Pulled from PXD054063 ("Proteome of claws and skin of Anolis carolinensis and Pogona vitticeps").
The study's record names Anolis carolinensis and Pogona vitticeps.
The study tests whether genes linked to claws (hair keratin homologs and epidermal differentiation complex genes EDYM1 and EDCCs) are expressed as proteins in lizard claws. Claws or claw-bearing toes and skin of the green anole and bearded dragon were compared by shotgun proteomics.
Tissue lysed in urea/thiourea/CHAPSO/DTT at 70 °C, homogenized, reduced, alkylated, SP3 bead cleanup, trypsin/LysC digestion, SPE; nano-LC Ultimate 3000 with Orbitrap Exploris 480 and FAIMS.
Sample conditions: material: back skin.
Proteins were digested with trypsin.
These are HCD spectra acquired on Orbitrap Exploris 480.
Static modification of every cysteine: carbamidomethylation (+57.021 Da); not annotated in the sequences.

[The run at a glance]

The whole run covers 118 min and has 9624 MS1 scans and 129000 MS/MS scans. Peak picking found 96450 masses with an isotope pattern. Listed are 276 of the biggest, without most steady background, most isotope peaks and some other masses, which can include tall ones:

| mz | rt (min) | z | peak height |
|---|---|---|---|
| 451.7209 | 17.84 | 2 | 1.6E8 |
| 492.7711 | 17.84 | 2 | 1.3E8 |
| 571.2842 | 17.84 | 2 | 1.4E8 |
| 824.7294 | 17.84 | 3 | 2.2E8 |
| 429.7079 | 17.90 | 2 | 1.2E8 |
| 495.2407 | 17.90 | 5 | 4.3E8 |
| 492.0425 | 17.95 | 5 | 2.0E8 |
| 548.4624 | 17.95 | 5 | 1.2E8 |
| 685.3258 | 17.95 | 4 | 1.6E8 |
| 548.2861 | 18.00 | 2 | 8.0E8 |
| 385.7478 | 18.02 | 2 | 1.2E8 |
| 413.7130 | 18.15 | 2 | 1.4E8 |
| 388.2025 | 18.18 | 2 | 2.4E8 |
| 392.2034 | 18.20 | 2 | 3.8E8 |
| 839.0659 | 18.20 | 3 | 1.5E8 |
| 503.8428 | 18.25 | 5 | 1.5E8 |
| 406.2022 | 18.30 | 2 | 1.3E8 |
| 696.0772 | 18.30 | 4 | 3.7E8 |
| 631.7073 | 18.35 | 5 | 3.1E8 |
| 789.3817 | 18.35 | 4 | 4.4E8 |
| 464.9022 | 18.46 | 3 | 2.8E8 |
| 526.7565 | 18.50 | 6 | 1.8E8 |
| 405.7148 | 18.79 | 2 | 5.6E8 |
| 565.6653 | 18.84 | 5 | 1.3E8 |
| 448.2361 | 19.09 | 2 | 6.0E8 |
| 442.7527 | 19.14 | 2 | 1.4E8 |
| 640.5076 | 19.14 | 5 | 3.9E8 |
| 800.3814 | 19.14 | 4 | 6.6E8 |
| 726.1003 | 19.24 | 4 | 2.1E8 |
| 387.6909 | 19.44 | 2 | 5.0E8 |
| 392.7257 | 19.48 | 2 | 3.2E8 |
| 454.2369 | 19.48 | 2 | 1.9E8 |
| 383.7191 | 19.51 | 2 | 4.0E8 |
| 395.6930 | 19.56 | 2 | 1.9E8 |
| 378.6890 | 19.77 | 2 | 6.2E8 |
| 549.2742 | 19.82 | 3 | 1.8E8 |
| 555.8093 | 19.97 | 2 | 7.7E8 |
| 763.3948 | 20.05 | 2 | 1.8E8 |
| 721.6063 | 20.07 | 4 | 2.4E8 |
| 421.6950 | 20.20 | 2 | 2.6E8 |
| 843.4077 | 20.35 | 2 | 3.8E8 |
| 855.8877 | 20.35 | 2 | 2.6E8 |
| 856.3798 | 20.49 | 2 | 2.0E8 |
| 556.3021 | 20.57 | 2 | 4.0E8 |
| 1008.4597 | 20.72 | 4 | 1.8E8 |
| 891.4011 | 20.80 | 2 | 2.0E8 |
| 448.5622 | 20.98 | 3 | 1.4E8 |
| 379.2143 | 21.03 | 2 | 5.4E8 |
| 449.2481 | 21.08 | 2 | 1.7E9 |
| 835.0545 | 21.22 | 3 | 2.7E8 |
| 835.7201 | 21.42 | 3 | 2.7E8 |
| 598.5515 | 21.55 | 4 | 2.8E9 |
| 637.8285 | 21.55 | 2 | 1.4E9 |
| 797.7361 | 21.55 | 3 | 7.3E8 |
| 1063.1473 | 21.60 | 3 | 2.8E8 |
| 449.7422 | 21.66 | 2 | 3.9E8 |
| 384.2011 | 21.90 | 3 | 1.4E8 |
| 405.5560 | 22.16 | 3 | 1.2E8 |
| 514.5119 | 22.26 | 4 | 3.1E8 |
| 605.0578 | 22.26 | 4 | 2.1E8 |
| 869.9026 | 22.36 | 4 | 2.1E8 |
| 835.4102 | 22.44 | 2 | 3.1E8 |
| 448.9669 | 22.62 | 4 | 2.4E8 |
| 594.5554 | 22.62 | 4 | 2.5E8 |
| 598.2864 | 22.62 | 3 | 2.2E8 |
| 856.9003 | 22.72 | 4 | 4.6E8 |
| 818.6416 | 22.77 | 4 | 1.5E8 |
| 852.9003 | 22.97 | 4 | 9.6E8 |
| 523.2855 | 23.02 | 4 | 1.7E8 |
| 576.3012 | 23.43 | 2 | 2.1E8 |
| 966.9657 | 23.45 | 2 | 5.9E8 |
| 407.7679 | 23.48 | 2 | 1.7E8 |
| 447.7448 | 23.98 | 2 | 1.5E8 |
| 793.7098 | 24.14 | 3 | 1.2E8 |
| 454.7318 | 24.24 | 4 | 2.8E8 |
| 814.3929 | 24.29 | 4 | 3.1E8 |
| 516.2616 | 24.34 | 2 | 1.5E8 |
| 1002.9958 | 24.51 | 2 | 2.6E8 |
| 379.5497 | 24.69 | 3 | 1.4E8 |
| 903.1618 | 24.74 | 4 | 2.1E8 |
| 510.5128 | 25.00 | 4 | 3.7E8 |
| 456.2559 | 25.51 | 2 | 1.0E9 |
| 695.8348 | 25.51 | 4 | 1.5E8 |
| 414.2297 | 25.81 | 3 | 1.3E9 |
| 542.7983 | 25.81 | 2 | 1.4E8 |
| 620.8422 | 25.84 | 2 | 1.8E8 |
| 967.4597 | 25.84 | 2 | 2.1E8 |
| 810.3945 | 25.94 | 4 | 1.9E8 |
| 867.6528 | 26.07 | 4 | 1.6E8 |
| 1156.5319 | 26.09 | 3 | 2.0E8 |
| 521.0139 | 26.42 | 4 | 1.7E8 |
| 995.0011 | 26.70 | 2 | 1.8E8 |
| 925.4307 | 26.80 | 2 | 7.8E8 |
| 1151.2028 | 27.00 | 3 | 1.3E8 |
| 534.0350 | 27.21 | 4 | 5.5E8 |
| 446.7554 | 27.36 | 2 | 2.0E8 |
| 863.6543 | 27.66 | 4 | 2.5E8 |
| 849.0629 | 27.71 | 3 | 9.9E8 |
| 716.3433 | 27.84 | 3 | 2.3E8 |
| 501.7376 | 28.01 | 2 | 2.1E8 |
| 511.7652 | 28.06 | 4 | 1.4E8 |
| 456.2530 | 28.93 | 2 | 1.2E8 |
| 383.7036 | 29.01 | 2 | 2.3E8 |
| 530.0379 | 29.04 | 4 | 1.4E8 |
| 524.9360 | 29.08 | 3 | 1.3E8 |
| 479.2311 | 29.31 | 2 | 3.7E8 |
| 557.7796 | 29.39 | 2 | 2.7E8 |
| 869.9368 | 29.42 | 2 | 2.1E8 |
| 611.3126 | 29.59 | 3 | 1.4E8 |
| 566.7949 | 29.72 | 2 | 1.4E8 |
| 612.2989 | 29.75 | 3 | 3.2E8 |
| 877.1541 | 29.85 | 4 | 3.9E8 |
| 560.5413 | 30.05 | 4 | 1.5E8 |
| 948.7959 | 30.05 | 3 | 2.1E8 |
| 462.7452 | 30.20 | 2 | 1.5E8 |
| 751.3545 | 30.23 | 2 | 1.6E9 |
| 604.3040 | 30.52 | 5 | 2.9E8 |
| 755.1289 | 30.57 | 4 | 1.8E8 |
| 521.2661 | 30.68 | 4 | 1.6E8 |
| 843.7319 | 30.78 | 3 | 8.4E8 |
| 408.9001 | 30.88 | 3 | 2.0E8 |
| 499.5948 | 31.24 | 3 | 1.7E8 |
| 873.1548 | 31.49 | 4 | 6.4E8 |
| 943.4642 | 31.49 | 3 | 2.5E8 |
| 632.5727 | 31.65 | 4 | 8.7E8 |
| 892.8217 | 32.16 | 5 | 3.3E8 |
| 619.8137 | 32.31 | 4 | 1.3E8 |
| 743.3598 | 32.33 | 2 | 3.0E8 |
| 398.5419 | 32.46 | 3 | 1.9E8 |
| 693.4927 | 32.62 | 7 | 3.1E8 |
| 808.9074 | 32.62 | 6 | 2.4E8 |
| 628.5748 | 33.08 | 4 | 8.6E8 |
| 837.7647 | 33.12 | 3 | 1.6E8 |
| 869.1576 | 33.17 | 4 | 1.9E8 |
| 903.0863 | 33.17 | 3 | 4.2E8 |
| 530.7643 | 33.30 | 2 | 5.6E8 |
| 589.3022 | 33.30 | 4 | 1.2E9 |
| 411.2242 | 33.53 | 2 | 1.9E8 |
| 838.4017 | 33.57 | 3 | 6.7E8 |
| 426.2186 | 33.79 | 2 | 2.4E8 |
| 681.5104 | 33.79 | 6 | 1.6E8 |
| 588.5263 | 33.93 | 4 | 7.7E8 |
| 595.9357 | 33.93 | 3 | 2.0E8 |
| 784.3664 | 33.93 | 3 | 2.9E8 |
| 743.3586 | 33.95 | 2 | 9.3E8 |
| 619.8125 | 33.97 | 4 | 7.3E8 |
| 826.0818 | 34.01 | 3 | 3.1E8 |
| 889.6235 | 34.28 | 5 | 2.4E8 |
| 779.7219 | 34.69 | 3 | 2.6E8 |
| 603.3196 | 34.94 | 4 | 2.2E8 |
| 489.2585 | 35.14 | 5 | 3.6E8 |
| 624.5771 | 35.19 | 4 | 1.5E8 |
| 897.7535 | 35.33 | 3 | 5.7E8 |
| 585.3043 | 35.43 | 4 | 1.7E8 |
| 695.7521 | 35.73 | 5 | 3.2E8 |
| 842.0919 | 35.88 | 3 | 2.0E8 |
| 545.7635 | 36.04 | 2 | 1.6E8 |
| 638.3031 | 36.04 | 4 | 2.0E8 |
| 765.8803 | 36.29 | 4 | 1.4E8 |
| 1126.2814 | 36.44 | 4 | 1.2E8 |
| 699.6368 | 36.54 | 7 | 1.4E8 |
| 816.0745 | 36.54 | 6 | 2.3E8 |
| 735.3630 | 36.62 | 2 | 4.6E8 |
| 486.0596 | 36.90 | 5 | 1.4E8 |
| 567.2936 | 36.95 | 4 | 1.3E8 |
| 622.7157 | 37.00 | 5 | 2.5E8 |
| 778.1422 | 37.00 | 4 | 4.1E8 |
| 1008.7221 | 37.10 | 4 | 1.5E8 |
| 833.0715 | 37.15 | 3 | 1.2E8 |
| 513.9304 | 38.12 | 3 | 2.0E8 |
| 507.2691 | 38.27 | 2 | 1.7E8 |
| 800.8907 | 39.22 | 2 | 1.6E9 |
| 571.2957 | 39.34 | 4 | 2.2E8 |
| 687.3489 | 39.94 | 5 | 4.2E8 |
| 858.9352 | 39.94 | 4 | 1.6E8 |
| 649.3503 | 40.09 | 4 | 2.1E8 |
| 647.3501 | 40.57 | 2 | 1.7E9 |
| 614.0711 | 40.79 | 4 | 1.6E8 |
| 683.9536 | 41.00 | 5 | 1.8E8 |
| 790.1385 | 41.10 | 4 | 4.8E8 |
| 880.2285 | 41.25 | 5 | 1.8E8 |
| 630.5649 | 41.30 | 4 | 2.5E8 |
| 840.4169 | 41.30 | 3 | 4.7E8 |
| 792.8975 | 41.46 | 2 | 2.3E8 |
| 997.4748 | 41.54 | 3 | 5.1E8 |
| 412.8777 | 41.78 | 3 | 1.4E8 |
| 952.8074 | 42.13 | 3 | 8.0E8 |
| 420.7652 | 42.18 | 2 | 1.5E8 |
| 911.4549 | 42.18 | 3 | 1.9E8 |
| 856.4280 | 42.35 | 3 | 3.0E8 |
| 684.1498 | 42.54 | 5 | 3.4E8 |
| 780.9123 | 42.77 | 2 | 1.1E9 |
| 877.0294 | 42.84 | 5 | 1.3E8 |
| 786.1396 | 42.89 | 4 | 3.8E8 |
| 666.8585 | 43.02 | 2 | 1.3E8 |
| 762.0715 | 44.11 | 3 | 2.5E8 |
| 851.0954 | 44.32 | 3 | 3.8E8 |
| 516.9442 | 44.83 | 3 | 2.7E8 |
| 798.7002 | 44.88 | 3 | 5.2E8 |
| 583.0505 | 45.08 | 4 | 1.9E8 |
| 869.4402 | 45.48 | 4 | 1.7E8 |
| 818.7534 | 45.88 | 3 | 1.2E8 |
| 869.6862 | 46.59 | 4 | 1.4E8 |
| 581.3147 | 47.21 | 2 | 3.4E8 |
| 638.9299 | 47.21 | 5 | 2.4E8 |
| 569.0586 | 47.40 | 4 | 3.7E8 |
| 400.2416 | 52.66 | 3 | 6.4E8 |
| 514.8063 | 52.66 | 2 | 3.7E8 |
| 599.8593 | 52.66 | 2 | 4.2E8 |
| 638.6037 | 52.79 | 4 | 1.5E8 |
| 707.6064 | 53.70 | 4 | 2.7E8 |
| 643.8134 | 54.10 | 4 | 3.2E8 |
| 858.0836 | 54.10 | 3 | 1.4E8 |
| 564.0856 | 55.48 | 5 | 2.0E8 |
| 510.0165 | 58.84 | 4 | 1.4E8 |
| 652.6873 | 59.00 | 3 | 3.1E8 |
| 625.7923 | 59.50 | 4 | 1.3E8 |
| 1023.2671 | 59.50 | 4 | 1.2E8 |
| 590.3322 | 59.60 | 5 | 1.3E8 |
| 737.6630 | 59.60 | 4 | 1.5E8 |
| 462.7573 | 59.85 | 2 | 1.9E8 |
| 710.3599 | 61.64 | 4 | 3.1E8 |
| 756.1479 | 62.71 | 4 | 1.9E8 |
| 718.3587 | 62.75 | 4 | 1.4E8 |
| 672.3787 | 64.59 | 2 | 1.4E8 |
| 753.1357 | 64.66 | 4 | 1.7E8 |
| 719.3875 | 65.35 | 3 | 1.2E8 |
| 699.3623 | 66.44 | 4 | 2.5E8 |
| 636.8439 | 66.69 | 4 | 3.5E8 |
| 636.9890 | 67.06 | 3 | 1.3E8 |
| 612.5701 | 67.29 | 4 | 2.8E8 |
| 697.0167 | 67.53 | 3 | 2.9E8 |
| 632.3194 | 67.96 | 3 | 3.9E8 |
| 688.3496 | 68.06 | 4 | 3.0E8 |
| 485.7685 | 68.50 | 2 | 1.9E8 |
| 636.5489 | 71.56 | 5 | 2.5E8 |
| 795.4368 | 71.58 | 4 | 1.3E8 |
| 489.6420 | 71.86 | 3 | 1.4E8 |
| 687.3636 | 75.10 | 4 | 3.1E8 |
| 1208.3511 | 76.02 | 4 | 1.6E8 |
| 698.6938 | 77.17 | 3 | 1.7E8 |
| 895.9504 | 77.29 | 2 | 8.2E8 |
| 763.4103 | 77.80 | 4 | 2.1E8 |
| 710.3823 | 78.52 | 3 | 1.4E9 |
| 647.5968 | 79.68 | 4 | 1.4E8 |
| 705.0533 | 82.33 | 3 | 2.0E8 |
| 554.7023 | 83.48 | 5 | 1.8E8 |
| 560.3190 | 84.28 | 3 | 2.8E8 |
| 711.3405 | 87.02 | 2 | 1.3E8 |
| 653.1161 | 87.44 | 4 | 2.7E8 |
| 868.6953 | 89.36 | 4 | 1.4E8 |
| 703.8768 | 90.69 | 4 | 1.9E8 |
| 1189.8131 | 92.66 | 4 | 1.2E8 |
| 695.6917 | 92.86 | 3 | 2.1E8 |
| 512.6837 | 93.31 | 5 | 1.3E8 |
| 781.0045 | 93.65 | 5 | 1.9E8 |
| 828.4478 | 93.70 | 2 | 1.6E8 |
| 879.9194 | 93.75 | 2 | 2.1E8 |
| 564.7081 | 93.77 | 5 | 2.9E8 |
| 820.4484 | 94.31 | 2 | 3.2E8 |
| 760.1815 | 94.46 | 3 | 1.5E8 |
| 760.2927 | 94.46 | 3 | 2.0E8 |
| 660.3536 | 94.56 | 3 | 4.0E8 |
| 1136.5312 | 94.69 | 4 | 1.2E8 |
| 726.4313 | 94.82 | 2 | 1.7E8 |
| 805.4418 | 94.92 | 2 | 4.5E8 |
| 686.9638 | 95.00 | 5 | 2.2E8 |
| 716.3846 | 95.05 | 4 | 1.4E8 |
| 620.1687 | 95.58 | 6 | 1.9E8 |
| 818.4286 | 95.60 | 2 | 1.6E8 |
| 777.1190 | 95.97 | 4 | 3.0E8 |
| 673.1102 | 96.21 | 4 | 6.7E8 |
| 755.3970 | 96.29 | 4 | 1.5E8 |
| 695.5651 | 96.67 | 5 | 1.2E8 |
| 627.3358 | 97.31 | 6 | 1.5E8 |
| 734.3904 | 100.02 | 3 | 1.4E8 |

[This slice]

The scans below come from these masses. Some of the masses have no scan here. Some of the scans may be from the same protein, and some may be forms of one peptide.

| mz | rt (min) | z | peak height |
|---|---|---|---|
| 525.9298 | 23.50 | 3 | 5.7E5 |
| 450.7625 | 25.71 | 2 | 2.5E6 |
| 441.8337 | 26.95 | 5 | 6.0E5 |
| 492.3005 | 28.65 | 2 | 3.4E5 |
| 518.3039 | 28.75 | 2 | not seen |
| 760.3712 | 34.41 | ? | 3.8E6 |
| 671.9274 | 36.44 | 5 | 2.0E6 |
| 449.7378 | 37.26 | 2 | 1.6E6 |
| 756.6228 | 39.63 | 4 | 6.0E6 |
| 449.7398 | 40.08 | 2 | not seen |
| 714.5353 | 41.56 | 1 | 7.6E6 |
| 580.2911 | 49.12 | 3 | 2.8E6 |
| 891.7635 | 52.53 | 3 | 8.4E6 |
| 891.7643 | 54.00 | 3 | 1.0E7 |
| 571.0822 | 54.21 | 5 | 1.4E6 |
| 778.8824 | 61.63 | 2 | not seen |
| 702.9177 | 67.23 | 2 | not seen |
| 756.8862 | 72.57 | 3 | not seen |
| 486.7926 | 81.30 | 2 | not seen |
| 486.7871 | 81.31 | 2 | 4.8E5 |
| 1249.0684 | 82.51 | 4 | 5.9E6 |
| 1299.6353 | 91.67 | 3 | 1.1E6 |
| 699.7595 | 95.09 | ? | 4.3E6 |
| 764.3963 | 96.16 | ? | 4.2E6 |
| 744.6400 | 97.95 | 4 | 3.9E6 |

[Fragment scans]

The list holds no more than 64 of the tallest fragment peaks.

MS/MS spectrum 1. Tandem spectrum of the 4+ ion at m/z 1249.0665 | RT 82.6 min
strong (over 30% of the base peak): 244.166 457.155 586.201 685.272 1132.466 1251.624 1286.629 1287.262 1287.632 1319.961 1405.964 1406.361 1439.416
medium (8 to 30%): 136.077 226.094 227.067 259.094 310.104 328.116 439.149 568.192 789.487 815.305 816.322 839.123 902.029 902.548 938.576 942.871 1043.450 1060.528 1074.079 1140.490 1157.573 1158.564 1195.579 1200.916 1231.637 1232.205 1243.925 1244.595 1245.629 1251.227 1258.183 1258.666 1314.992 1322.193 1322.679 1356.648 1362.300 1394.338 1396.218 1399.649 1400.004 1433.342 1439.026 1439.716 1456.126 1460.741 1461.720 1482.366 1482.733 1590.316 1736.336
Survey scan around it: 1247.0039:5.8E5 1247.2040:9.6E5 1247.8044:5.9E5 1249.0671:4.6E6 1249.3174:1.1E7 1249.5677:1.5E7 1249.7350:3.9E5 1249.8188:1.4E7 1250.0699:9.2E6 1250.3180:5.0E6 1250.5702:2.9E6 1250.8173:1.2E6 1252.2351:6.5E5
Likeliest peptide: no confident match

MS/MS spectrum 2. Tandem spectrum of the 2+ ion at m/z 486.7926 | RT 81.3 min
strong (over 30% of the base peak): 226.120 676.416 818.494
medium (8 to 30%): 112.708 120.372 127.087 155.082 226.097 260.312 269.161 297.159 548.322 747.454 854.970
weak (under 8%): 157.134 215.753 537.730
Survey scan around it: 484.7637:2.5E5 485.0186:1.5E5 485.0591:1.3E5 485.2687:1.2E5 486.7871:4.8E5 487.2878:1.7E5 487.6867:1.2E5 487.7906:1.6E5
Likeliest peptide: QPAKSWKK
Match confidence: 70%
Protein: LOW QUALITY PROTEIN: regulation of nuclear pre-mRNA domain-containing protein 2 (RPRD2, A0ABM5F401), if the peptide is right
Peak labels: 548.322 = y4, 676.416 = y5, 747.454 = y6, 226.120 = b2, 297.159 = b3, 269.161 = a3

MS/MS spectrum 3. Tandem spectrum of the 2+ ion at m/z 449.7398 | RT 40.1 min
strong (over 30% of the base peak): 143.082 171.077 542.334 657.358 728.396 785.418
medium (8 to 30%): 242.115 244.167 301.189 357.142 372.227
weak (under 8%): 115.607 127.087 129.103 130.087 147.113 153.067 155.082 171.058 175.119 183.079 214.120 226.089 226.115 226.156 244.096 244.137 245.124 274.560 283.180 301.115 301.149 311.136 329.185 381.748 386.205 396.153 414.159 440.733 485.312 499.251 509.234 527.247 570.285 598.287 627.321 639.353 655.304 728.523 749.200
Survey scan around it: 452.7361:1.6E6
Likeliest peptide: PGSDGIAGPK
Match confidence: 99%
Protein: Collagen type I alpha 1 chain (COL1A1, G1KDW3, Anolis carolinensis)
Peak labels: 147.113 = y1, 244.167 = y2, 301.189 = y3, 372.227 = y4, 485.312 = y5, 542.334 = y6, 657.358 = y7, 329.185 = y7 2+, 155.082 = b2, 242.115 = b3, 357.142 = b4, 414.159 = b5, 527.247 = b6, 598.287 = b7, 655.304 = b8, 129.103 = y1-H2O, 130.087 = y1-NH3, 226.156 = y2-H2O, 283.180 = y3-H2O, 639.353 = y7-H2O, 396.153 = b5-H2O, 509.234 = b6-H2O, 127.087 = a2, 214.120 = a3, 499.251 = a6, 440.733 = p-H2O 2+

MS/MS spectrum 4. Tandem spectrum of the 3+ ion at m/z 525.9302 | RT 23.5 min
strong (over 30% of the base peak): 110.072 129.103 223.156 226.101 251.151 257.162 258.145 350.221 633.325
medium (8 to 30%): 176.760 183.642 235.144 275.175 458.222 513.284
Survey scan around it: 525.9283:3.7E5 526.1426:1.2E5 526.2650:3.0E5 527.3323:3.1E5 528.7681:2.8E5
Likeliest peptide: HLVYESDVDKDQK
Match confidence: 90%
Protein: Reticulocalbin-1 isoform X1 (RCN1, A0A6J0TUM2)
Peak labels: 275.175 = y2, 633.325 = y5, 251.151 = b2, 350.221 = b3, 513.284 = b4, 129.103 = y1-H2O, 257.162 = y2-H2O, 258.145 = y2-NH3, 223.156 = a2, 110.072 = Imm-H

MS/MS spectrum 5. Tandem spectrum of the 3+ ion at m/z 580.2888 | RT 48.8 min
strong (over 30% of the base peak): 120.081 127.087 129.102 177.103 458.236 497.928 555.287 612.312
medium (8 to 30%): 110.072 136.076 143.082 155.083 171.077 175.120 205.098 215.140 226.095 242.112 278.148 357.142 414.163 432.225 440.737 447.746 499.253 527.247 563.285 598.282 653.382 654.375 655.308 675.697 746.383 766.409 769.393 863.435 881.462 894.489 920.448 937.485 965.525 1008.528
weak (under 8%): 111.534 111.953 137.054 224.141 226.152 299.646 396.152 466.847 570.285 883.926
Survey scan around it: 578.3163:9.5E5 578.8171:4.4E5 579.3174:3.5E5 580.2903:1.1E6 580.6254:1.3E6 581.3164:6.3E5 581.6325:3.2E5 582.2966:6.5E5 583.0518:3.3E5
Likeliest peptide: GFPGSDGIAGPK[+43.0058]GPPGER
Match confidence: 40%
Protein: Collagen type I alpha 1 chain (COL1A1, G1KDW3, Anolis carolinensis), if the peptide is right
Peak labels: 175.120 = y1, 458.236 = y4, 555.287 = y5, 278.148 = y5 2+, 612.312 = y6, 440.737 = y8 2+, 937.485 = y9, 1008.528 = y10, 205.098 = b2, 863.435 = y8-NH3, 432.225 = y8-NH3 2+, 920.448 = y9-NH3, 177.103 = a2, 127.087 = internal-PG-CO, 155.083 = internal-PG, 242.112 = internal-PGS, 357.142 = internal-PGSD, 414.163 = internal-PGSDG, 527.247 = internal-PGSDGI, 120.081 = Imm-F

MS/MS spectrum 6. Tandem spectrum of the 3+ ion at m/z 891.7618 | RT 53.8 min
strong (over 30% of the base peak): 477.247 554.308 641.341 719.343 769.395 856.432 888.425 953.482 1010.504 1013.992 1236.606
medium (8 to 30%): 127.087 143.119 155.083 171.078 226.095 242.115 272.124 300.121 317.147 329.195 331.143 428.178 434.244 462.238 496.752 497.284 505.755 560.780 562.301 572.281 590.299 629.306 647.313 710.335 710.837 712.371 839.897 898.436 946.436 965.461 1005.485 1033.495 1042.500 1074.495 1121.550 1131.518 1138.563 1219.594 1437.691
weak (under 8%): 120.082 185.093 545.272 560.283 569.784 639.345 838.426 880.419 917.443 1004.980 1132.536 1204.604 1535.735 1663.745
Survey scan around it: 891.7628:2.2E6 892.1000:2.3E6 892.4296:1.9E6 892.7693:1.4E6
Likeliest peptide: GFSGLQGPPGPPGSPGEQGPSGSSGPAGPR
Match confidence: 90%
Protein: Collagen type I alpha 1 chain (COL1A1, G1KDW3, Anolis carolinensis)
Peak labels: 329.195 = y3, 497.284 = y5, 554.308 = y6, 641.341 = y7, 1437.691 = y16, 719.343 = y16 2+, 839.897 = y19 2+, 888.425 = y20 2+, 965.461 = y22 2+, 1013.992 = y23 2+, 1042.500 = y24 2+, 462.238 = b5, 590.299 = b6, 647.313 = b7, 1236.606 = b14, 710.335 = y16-H2O 2+, 710.837 = y16-NH3 2+, 1004.980 = y23-H2O 2+, 1005.485 = y23-NH3 2+, 1033.495 = y24-H2O 2+, 331.143 = b4-H2O, 572.281 = b6-H2O, 629.306 = b7-H2O, 1219.594 = b14-NH3, 434.244 = a5, 562.301 = a6, 127.087 = internal-GP-CO, 155.083 = internal-GP, 185.093 = internal-SP, 242.115 = internal-PGS, 120.082 = Imm-F

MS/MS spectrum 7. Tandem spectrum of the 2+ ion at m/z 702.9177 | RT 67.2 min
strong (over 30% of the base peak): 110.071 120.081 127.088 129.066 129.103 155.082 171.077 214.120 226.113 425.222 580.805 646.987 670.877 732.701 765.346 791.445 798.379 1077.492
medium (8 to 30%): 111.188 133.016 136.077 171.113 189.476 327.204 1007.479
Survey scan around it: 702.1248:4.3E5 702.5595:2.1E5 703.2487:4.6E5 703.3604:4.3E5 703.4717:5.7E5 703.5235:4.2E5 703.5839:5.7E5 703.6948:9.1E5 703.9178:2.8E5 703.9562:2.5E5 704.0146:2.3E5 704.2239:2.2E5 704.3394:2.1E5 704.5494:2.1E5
Likeliest peptide: no confident match

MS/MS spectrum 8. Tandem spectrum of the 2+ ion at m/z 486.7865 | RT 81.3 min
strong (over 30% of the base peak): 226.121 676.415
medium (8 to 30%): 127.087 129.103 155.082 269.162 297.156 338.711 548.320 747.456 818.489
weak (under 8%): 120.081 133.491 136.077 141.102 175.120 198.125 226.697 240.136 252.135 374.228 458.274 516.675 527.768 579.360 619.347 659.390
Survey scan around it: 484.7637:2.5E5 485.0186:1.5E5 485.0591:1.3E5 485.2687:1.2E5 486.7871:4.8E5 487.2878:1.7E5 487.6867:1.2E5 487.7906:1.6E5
Likeliest peptide: QPAKSWKK
Match confidence: 85%
Protein: LOW QUALITY PROTEIN: regulation of nuclear pre-mRNA domain-containing protein 2 (RPRD2, A0ABM5F401)
Peak labels: 548.320 = y4, 676.415 = y5, 338.711 = y5 2+, 747.456 = y6, 374.228 = y6 2+, 226.121 = b2, 297.156 = b3, 129.103 = y1-H2O, 659.390 = y5-NH3, 198.125 = a2, 269.162 = a3

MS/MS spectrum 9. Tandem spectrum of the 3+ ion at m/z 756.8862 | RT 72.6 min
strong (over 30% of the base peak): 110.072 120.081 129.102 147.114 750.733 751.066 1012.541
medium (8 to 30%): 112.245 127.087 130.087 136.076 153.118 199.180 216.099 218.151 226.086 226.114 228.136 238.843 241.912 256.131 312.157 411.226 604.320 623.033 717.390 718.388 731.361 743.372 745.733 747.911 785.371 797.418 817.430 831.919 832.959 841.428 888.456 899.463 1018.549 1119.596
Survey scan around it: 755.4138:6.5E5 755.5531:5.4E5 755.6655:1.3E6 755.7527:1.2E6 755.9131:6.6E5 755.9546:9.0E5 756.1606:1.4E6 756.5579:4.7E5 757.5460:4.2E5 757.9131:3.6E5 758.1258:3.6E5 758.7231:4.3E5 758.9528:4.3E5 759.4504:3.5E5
Likeliest peptide: no peptide assigned

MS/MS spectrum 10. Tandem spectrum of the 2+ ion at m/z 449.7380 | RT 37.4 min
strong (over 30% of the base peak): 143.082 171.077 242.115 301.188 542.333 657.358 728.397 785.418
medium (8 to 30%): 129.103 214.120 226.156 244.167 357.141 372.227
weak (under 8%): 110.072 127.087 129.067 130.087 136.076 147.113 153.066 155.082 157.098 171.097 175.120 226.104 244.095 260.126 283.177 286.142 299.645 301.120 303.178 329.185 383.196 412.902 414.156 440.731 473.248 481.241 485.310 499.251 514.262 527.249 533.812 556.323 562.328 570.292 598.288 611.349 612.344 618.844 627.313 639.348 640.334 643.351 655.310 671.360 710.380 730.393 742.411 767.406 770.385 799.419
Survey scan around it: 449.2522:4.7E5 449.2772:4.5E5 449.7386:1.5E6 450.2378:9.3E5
The same precursor as scan 3, but 3 min earlier. The peaks in common include scan 3's y1, y2, y3, y4, y5, y6, y7 and y7 2+.
Likeliest peptide: PGSDGIAGPK
Match confidence: 99%
Protein: Collagen type I alpha 1 chain (COL1A1, G1KDW3, Anolis carolinensis)
Peak labels: 147.113 = y1, 244.167 = y2, 301.188 = y3, 372.227 = y4, 485.310 = y5, 542.333 = y6, 657.358 = y7, 329.185 = y7 2+, 155.082 = b2, 242.115 = b3, 357.141 = b4, 527.249 = b6, 598.288 = b7, 655.310 = b8, 129.103 = y1-H2O, 130.087 = y1-NH3, 226.156 = y2-H2O, 283.177 = y3-H2O, 639.348 = y7-H2O, 640.334 = y7-NH3, 127.087 = a2, 214.120 = a3, 499.251 = a6, 570.292 = a7, 627.313 = a8, 440.731 = p-H2O 2+, 129.067 = internal-AG, 286.142 = internal-DGI

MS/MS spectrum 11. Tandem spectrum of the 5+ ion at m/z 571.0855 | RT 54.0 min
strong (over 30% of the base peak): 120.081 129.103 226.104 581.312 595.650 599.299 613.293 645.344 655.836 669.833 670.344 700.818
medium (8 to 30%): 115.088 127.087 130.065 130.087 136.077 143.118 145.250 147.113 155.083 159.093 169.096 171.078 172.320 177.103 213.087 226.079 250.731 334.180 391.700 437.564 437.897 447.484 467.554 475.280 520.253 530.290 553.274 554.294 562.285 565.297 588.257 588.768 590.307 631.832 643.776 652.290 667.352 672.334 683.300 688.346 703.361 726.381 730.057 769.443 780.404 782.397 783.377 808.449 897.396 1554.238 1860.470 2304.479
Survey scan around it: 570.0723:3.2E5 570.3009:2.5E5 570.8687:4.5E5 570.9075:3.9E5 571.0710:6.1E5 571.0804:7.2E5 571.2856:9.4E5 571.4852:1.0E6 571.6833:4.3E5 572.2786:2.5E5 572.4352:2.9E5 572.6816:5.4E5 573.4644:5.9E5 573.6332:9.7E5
Likeliest peptide: MDKEEIRHWILPQDYDHAQAEAR
Match confidence: 90%
Protein: Reticulocalbin-1 isoform X1 (RCN1, A0A6J0TUM2)
Peak labels: 645.344 = y6, 782.397 = y7, 391.700 = y7 2+, 588.257 = y10 2+, 652.290 = y11 2+, 700.818 = y12 2+, 467.554 = y12 3+, 783.377 = y19 3+, 520.253 = b8 2+, 613.293 = b9 2+, 669.833 = b10 2+, 726.381 = b11 2+, 643.776 = y11-NH3 2+, 136.077 = Imm-Y, 159.093 = Imm-W

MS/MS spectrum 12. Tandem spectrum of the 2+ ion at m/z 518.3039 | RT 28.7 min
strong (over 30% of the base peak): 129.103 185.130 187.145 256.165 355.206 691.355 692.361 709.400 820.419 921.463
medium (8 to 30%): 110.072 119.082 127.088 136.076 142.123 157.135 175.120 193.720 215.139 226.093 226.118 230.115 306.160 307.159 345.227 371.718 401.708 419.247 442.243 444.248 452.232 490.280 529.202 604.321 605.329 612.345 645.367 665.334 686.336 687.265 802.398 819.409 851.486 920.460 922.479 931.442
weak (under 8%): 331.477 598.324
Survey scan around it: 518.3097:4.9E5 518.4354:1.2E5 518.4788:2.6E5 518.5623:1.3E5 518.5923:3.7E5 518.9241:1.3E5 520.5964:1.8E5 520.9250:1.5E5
Likeliest peptide: LAAAPPAPTAR
Match confidence: 99%
Protein: BTB/POZ domain-containing protein KCTD12 (KCTD12, A0ABM5FZI2)
Peak labels: 175.120 = y1, 444.248 = y4, 612.345 = y6, 709.400 = y7, 355.206 = y7 2+, 851.486 = y9, 185.130 = b2, 256.165 = b3, 692.361 = y7-NH3, 157.135 = a2

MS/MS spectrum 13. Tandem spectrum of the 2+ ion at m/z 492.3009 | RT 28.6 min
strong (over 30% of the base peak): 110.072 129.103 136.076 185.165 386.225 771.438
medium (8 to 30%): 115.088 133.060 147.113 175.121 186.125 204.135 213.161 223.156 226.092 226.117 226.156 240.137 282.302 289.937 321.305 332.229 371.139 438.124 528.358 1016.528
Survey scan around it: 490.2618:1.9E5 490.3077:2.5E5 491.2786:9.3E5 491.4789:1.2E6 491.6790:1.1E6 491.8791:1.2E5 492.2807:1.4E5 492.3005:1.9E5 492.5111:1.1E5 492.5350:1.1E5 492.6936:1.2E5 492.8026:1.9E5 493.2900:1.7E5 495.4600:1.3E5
Likeliest peptide: unidentified

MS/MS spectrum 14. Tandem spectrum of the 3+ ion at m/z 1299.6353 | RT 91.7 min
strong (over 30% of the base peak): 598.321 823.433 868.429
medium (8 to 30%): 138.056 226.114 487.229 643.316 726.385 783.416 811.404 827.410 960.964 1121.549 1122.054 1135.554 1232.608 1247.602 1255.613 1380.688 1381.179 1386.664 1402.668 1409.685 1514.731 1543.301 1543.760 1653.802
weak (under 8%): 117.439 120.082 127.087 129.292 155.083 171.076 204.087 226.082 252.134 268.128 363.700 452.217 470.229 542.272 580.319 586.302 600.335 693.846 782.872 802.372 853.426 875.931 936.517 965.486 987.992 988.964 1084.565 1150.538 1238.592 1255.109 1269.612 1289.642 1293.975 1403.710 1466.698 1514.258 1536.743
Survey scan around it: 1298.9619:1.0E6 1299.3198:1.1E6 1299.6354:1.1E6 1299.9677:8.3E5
Likeliest peptide: GRTGDVGPAGPP[+15.9949]GPPGPP[+15.9949]GPPGPPSGGFDFSFMPQPPQEK
Match confidence: 30%
Protein: Collagen type I alpha 1 chain (COL1A1, G1KDW3, Anolis carolinensis), if the peptide is right
Peak labels: 598.321 = y5, 726.385 = y6, 363.700 = y6 2+, 823.433 = y7, 1466.698 = y29 2+, 487.229 = b5, 586.302 = b6, 643.316 = b7, 811.404 = b9, 868.429 = b10, 965.486 = b11, 1135.554 = b13, 1232.608 = b14, 1386.664 = b16, 693.846 = b16 2+, 1653.802 = b19, 827.410 = b19 2+, 875.931 = b20 2+, 1122.054 = b26 2+, 580.319 = y5-H2O, 542.272 = y9-H2O 2+, 783.416 = a9, 127.087 = internal-GP-CO, 155.083 = internal-GP, 171.076 = internal-P[+15.9949]G, 252.134 = internal-GPP, 268.128 = internal-GPP[+15.9949], 452.217 = internal-PPQE, 120.082 = Imm-F

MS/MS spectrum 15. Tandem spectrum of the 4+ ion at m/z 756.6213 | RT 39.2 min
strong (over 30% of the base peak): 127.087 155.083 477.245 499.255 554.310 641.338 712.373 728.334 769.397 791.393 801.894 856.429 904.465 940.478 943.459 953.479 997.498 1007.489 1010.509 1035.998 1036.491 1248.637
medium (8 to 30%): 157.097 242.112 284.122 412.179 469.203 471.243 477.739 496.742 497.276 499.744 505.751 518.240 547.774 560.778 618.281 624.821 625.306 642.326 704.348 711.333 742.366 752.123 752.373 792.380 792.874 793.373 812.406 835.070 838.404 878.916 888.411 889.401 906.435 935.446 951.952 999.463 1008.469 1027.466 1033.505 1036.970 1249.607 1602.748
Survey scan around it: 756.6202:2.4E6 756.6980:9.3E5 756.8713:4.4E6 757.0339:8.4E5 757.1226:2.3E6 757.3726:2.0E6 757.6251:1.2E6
Against scan 6, this peptide measures about 350.19 Da heavier. The peaks in common include scan 6's y5, y6, y7 and y20 2+. Shifted by that mass: that scan's b6 to 940.478 (b9 here), b7 to 997.498 (b10 here).
Likeliest peptide: GHRGFSGLQGPPGPPGSPGEQGPSGSSGPAGPR
Match confidence: 90%
Protein: Collagen type I alpha 1 chain (COL1A1, G1KDW3, Anolis carolinensis)
Peak labels: 497.276 = y5, 554.310 = y6, 641.338 = y7, 888.411 = y20 2+, 742.366 = y32 4+, 812.406 = b8, 940.478 = b9, 997.498 = b10, 499.255 = b10 2+, 547.774 = b11 2+, 1248.637 = b13, 624.821 = b13 2+, 935.446 = b20 2+, 999.463 = b21 2+, 711.333 = y8-NH3, 1008.469 = y12-H2O, 1033.505 = y24-H2O 2+, 752.123 = p-H2O 4+, 752.373 = p-NH3 4+, 242.112 = internal-PGS, 284.122 = internal-PGE, 469.203 = internal-PGEQG

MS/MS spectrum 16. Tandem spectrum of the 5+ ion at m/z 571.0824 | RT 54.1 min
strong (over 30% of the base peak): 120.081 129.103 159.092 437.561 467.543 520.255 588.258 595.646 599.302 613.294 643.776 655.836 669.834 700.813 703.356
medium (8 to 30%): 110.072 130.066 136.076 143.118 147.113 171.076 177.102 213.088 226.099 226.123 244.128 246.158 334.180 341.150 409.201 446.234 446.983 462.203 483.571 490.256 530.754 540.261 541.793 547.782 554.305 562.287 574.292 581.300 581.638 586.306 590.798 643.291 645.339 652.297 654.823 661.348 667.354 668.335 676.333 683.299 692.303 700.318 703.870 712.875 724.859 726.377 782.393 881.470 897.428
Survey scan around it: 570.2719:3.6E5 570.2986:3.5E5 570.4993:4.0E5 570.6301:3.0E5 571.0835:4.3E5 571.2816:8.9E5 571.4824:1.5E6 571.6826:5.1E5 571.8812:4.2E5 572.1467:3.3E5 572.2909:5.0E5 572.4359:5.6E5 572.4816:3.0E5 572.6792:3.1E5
Same precursor as scan 11 and at about the same time. Recurring here: scan 11's b10 2+, b11 2+, y6, y7, y10 2+, y11 2+, y12 2+ and y12 3+.
Likeliest peptide: MDKEEIRHWILPQDYDHAQAEAR
Match confidence: 99%
Protein: Reticulocalbin-1 isoform X1 (RCN1, A0A6J0TUM2)
Peak labels: 246.158 = y2, 446.234 = y4, 574.292 = y5, 645.339 = y6, 782.393 = y7, 897.428 = y8, 530.754 = y9 2+, 588.258 = y10 2+, 652.297 = y11 2+, 700.813 = y12 2+, 467.543 = y12 3+, 520.255 = b8 2+, 613.294 = b9 2+, 409.201 = b9 3+, 669.834 = b10 2+, 726.377 = b11 2+, 643.291 = y11-H2O 2+, 643.776 = y11-NH3 2+, 692.303 = y12-NH3 2+, 244.128 = internal-DK, 110.072 = Imm-H, 136.076 = Imm-Y, 159.092 = Imm-W

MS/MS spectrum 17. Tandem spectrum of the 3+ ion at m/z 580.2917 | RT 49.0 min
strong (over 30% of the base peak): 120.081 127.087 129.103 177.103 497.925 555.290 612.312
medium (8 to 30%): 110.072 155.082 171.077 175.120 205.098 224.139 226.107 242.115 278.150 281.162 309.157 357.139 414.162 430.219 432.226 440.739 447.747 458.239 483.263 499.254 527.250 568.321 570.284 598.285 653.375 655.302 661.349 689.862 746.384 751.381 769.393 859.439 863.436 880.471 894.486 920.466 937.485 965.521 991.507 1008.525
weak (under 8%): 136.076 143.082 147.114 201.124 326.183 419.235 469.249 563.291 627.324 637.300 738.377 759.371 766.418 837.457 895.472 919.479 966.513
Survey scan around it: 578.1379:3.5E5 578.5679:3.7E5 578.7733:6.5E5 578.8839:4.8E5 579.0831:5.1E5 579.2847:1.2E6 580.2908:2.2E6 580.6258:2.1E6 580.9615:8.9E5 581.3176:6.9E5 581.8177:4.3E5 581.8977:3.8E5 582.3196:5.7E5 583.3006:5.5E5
Likeliest peptide: none found

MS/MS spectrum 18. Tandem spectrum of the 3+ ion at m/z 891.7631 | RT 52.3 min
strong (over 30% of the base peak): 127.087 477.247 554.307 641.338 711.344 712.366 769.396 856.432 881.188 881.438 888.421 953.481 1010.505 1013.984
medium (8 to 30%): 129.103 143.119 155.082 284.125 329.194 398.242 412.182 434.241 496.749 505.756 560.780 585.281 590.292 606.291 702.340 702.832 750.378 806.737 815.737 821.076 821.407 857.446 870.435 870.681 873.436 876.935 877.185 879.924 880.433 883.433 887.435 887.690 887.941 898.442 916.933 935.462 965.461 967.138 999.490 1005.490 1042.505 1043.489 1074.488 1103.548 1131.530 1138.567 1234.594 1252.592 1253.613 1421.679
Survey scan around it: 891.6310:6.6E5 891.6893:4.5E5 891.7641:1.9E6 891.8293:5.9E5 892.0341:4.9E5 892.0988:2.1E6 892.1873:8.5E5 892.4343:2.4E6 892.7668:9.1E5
Same precursor as scan 6, but 2 min earlier. Recurring here: that scan's b6, y3, y6, y7, y20 2+, y22 2+, y23 2+ and y24 2+.
Likeliest peptide: GFSGLQGPPGPPGSPGEQGPSGSSGPAGPR
Match confidence: 90%
Protein: Collagen type I alpha 1 chain (COL1A1, G1KDW3, Anolis carolinensis)
Peak labels: 329.194 = y3, 554.307 = y6, 641.338 = y7, 888.421 = y20 2+, 916.933 = y21 2+, 965.461 = y22 2+, 1013.984 = y23 2+, 1042.505 = y24 2+, 590.292 = b6, 898.442 = b10, 711.344 = y8-NH3, 880.433 = b10-H2O, 284.125 = internal-PGE, 412.182 = internal-PGEQ

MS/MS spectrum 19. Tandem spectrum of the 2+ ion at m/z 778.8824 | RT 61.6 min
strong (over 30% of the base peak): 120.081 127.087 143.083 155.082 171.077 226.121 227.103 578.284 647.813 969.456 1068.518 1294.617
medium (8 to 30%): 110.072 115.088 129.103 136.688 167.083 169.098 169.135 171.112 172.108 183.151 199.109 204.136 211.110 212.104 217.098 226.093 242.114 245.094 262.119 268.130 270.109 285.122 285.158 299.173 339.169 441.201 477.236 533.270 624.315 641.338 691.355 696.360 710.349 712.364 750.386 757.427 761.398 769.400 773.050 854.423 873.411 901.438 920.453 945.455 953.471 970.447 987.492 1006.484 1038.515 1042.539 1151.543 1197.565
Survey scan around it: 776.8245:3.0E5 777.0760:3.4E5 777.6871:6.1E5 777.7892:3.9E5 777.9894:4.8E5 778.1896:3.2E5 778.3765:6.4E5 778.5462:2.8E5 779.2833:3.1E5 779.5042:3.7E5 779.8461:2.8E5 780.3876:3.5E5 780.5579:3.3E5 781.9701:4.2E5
Likeliest peptide: FNPEVDYLTGTDGK at M+1
Match confidence: 90%
Protein: Aconitate hydratase, mitochondrial (ACO2, A0A6J0T4R1)
Peak labels: 204.136 = y2, 477.236 = y5, 578.284 = y6, 691.355 = y7, 854.423 = y8, 969.456 = y9, 1068.518 = y10, 1197.565 = y11, 1294.617 = y12, 647.813 = y12 2+, 262.119 = b2, 129.103 = y1-H2O, 245.094 = b2-NH3, 441.201 = internal-PEVD, 120.081 = Imm-F

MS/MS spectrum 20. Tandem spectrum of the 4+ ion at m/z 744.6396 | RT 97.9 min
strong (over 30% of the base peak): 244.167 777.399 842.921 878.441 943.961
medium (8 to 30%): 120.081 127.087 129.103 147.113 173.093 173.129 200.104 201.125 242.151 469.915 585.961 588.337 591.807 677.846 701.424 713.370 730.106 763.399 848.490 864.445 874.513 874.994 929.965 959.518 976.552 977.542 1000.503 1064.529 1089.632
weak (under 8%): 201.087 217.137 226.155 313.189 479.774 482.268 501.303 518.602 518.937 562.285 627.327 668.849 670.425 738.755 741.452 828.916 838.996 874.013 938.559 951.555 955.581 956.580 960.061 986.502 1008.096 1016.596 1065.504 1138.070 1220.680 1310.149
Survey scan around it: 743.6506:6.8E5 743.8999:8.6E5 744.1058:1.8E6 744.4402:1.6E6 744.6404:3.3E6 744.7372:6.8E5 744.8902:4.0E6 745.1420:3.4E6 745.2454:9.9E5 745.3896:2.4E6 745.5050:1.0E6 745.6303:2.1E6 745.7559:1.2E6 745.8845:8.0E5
Likeliest peptide: LRPDRVAMQDATAQMAMLQFISSGLPK
Match confidence: 99%
Protein: Aconitate hydratase, mitochondrial (ACO2, A0A6J0T4R1)
Peak labels: 147.113 = y1, 244.167 = y2, 501.303 = y5, 588.337 = y6, 701.424 = y7, 848.490 = y8, 976.552 = y9, 1089.632 = y10, 1220.680 = y11, 482.268 = b4, 591.807 = b10 2+, 627.327 = b11 2+, 677.846 = b12 2+, 713.370 = b13 2+, 777.399 = b14 2+, 518.602 = b14 3+, 842.921 = b15 2+, 562.285 = b15 3+, 878.441 = b16 2+, 585.961 = b16 3+, 943.961 = b17 2+, 1000.503 = b18 2+, 1064.529 = b19 2+, 1138.070 = b20 2+, 1310.149 = b24 2+, 129.103 = y1-H2O, 226.155 = y2-H2O, 242.151 = y5-H2O 2+, 959.518 = y9-NH3, 479.774 = y9-H2O 2+, 127.087 = b2-NH3 2+, 668.849 = b12-H2O 2+, 173.093 = internal-AT, 173.129 = internal-IS-CO, 200.104 = internal-AQ, 201.125 = internal-IS, 120.081 = Imm-F, 518.937 = b14 3+ isotope

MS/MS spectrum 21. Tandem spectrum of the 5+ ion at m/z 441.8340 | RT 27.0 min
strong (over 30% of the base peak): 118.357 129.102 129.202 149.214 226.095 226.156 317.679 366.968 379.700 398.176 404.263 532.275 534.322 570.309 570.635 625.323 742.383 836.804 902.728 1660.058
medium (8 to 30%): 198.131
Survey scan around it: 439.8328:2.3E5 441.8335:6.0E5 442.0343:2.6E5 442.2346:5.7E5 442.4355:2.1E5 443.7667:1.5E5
Likeliest peptide: QDGPVPKPHSVSLNDTETRK
Match confidence: 90%
Protein: Vesicle-associated membrane protein-associated protein A (VAPA, A0A6J0TKX1)
Peak labels: 404.263 = y3, 317.679 = y5 2+, 532.275 = y9 2+, 625.323 = y11 2+, 742.383 = y13 2+, 570.309 = y15 3+, 129.102 = y1-H2O

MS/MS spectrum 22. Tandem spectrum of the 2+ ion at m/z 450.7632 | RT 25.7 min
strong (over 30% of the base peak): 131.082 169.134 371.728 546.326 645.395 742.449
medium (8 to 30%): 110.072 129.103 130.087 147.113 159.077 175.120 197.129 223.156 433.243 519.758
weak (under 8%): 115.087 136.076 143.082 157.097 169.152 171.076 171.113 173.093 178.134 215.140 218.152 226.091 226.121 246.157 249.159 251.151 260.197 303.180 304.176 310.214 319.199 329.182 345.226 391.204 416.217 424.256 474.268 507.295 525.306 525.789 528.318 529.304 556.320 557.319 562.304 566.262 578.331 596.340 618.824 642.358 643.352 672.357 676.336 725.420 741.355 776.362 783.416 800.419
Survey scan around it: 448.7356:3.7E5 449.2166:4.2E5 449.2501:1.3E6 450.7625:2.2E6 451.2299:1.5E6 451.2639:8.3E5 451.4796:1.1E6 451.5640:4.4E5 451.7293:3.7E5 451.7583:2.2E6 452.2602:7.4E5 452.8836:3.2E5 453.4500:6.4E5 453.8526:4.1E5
Likeliest peptide: SAPVLNTAK
Match confidence: 99%
Protein: Vesicle-associated membrane protein-associated protein A (VAPA, A0A6J0TKX1)
Peak labels: 147.113 = y1, 218.152 = y2, 319.199 = y3, 433.243 = y4, 546.326 = y5, 645.395 = y6, 742.449 = y7, 371.728 = y7 2+, 159.077 = b2, 129.103 = y1-H2O, 130.087 = y1-NH3, 416.217 = y4-NH3, 528.318 = y5-H2O, 529.304 = y5-NH3, 725.420 = y7-NH3, 131.082 = a2, 169.134 = internal-PV-CO, 173.093 = internal-TA, 197.129 = internal-PV, 310.214 = internal-PVL, 329.182 = internal-LNT, 424.256 = internal-PVLN, 525.306 = internal-PVLNT, 596.340 = internal-PVLNTA

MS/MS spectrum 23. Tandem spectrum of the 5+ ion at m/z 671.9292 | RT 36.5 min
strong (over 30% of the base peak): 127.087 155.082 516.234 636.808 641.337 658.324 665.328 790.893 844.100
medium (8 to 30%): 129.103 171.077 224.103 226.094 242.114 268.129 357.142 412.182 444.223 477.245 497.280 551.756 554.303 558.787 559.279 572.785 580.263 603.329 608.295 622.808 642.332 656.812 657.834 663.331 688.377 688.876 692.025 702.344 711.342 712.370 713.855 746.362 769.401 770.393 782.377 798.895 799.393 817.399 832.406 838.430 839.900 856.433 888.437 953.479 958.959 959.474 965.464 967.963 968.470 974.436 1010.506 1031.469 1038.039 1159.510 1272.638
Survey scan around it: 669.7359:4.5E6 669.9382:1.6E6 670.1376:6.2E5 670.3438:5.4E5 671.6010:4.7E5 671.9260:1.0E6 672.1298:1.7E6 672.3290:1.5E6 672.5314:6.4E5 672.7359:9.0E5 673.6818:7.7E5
Against scan 15, the neutral mass is about 332.15 Da heavier. The peaks in common include scan 15's y5, y6 and y7. Moved by the same mass, divided by the ion's charge: scan 15's b9 to 1272.638 (b12 here), b10 2+ to 665.328 (b13 2+ here), b11 2+ to 713.855 (b14 2+ here), b13 2+ to 790.893 (b16 2+ here).
Likeliest peptide: GM[+15.9949]KGHRGFSGLQGPPGPPGSPGEQGPSGSSGPAGPR
Match confidence: 90%
Protein: Collagen type I alpha 1 chain (COL1A1, G1KDW3, Anolis carolinensis)
Peak labels: 497.280 = y5, 554.303 = y6, 641.337 = y7, 839.900 = y19 2+, 965.464 = y22 2+, 444.223 = b8 2+, 1031.469 = b10, 572.785 = b11 2+, 1272.638 = b12, 636.808 = b12 2+, 665.328 = b13 2+, 713.855 = b14 2+, 790.893 = b16 2+, 711.342 = y8-NH3, 656.812 = b13-NH3 2+, 782.377 = b16-NH3 2+, 224.103 = internal-PGS-H2O, 242.114 = internal-PGS, 412.182 = internal-PGEQ

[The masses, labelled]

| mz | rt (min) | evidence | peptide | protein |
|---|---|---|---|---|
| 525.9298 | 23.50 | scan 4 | HLVYESDVDKDQK | RCN1 |
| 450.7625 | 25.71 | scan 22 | SAPVLNTAK | VAPA |
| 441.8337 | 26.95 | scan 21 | QDGPVPKPHSVSLNDTETRK | VAPA |
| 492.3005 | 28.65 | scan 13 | unknown | - |
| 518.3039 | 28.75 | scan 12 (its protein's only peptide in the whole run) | LAAAPPAPTAR | KCTD12 (rests on one peptide) |
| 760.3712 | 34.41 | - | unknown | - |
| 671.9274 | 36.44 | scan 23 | GM[+15.9949]KGHRGFSGLQGPPGPPGSPGEQGPSGSSGPAGPR | COL1A1 |
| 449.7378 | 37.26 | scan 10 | PGSDGIAGPK | COL1A1 |
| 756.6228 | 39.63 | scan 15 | GHRGFSGLQGPPGPPGSPGEQGPSGSSGPAGPR | COL1A1 |
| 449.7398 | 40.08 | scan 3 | PGSDGIAGPK | COL1A1 |
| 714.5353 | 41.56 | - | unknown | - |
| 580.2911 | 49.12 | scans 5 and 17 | GFPGSDGIAGPK[+43.0058]GPPGER (only a guess) | COL1A1, if the peptide is right |
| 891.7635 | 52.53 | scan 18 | GFSGLQGPPGPPGSPGEQGPSGSSGPAGPR | COL1A1 |
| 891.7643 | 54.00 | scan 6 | GFSGLQGPPGPPGSPGEQGPSGSSGPAGPR | COL1A1 |
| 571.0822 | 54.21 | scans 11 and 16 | MDKEEIRHWILPQDYDHAQAEAR | RCN1 |
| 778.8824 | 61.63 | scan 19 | FNPEVDYLTGTDGK at M+1 | ACO2 |
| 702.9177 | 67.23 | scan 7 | unknown | - |
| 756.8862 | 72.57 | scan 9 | unknown | - |
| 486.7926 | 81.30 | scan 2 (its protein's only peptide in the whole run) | QPAKSWKK (uncertain) | RPRD2, if the peptide is right (rests on one peptide) |
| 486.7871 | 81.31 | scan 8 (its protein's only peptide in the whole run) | QPAKSWKK | RPRD2 (rests on one peptide) |
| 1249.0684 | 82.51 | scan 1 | unknown | - |
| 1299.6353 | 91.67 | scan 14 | GRTGDVGPAGPP[+15.9949]GPPGPP[+15.9949]GPPGPPSGGFDFSFMPQPPQEK (only a guess) | COL1A1, if the peptide is right |
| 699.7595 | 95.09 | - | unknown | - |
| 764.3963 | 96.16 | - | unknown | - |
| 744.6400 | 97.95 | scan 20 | LRPDRVAMQDATAQMAMLQFISSGLPK | ACO2 |

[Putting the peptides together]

- Scans 3, 6, 10, 15, 18 and 23: 4 peptides of Collagen type I alpha 1 chain (COL1A1, G1KDW3, Anolis carolinensis). These scans cover residues 482-491 and 1092-1127 of its 1450 residues. Scans 5 and 14 may belong here too.
- Scans 4, 11 and 16: 2 peptides of Reticulocalbin-1 isoform X1 (RCN1, A0A6J0TUM2). These scans cover residues 262-297 of its 329 residues.
- Scans 19 and 20: 2 peptides of Aconitate hydratase, mitochondrial (ACO2, A0A6J0T4R1). These scans cover residues 93-119 and 509-522 of its 783 residues.
- Scans 21 and 22: 2 peptides of Vesicle-associated membrane protein-associated protein A (VAPA, A0A6J0TKX1). These scans cover residues 146-174 of its 248 residues.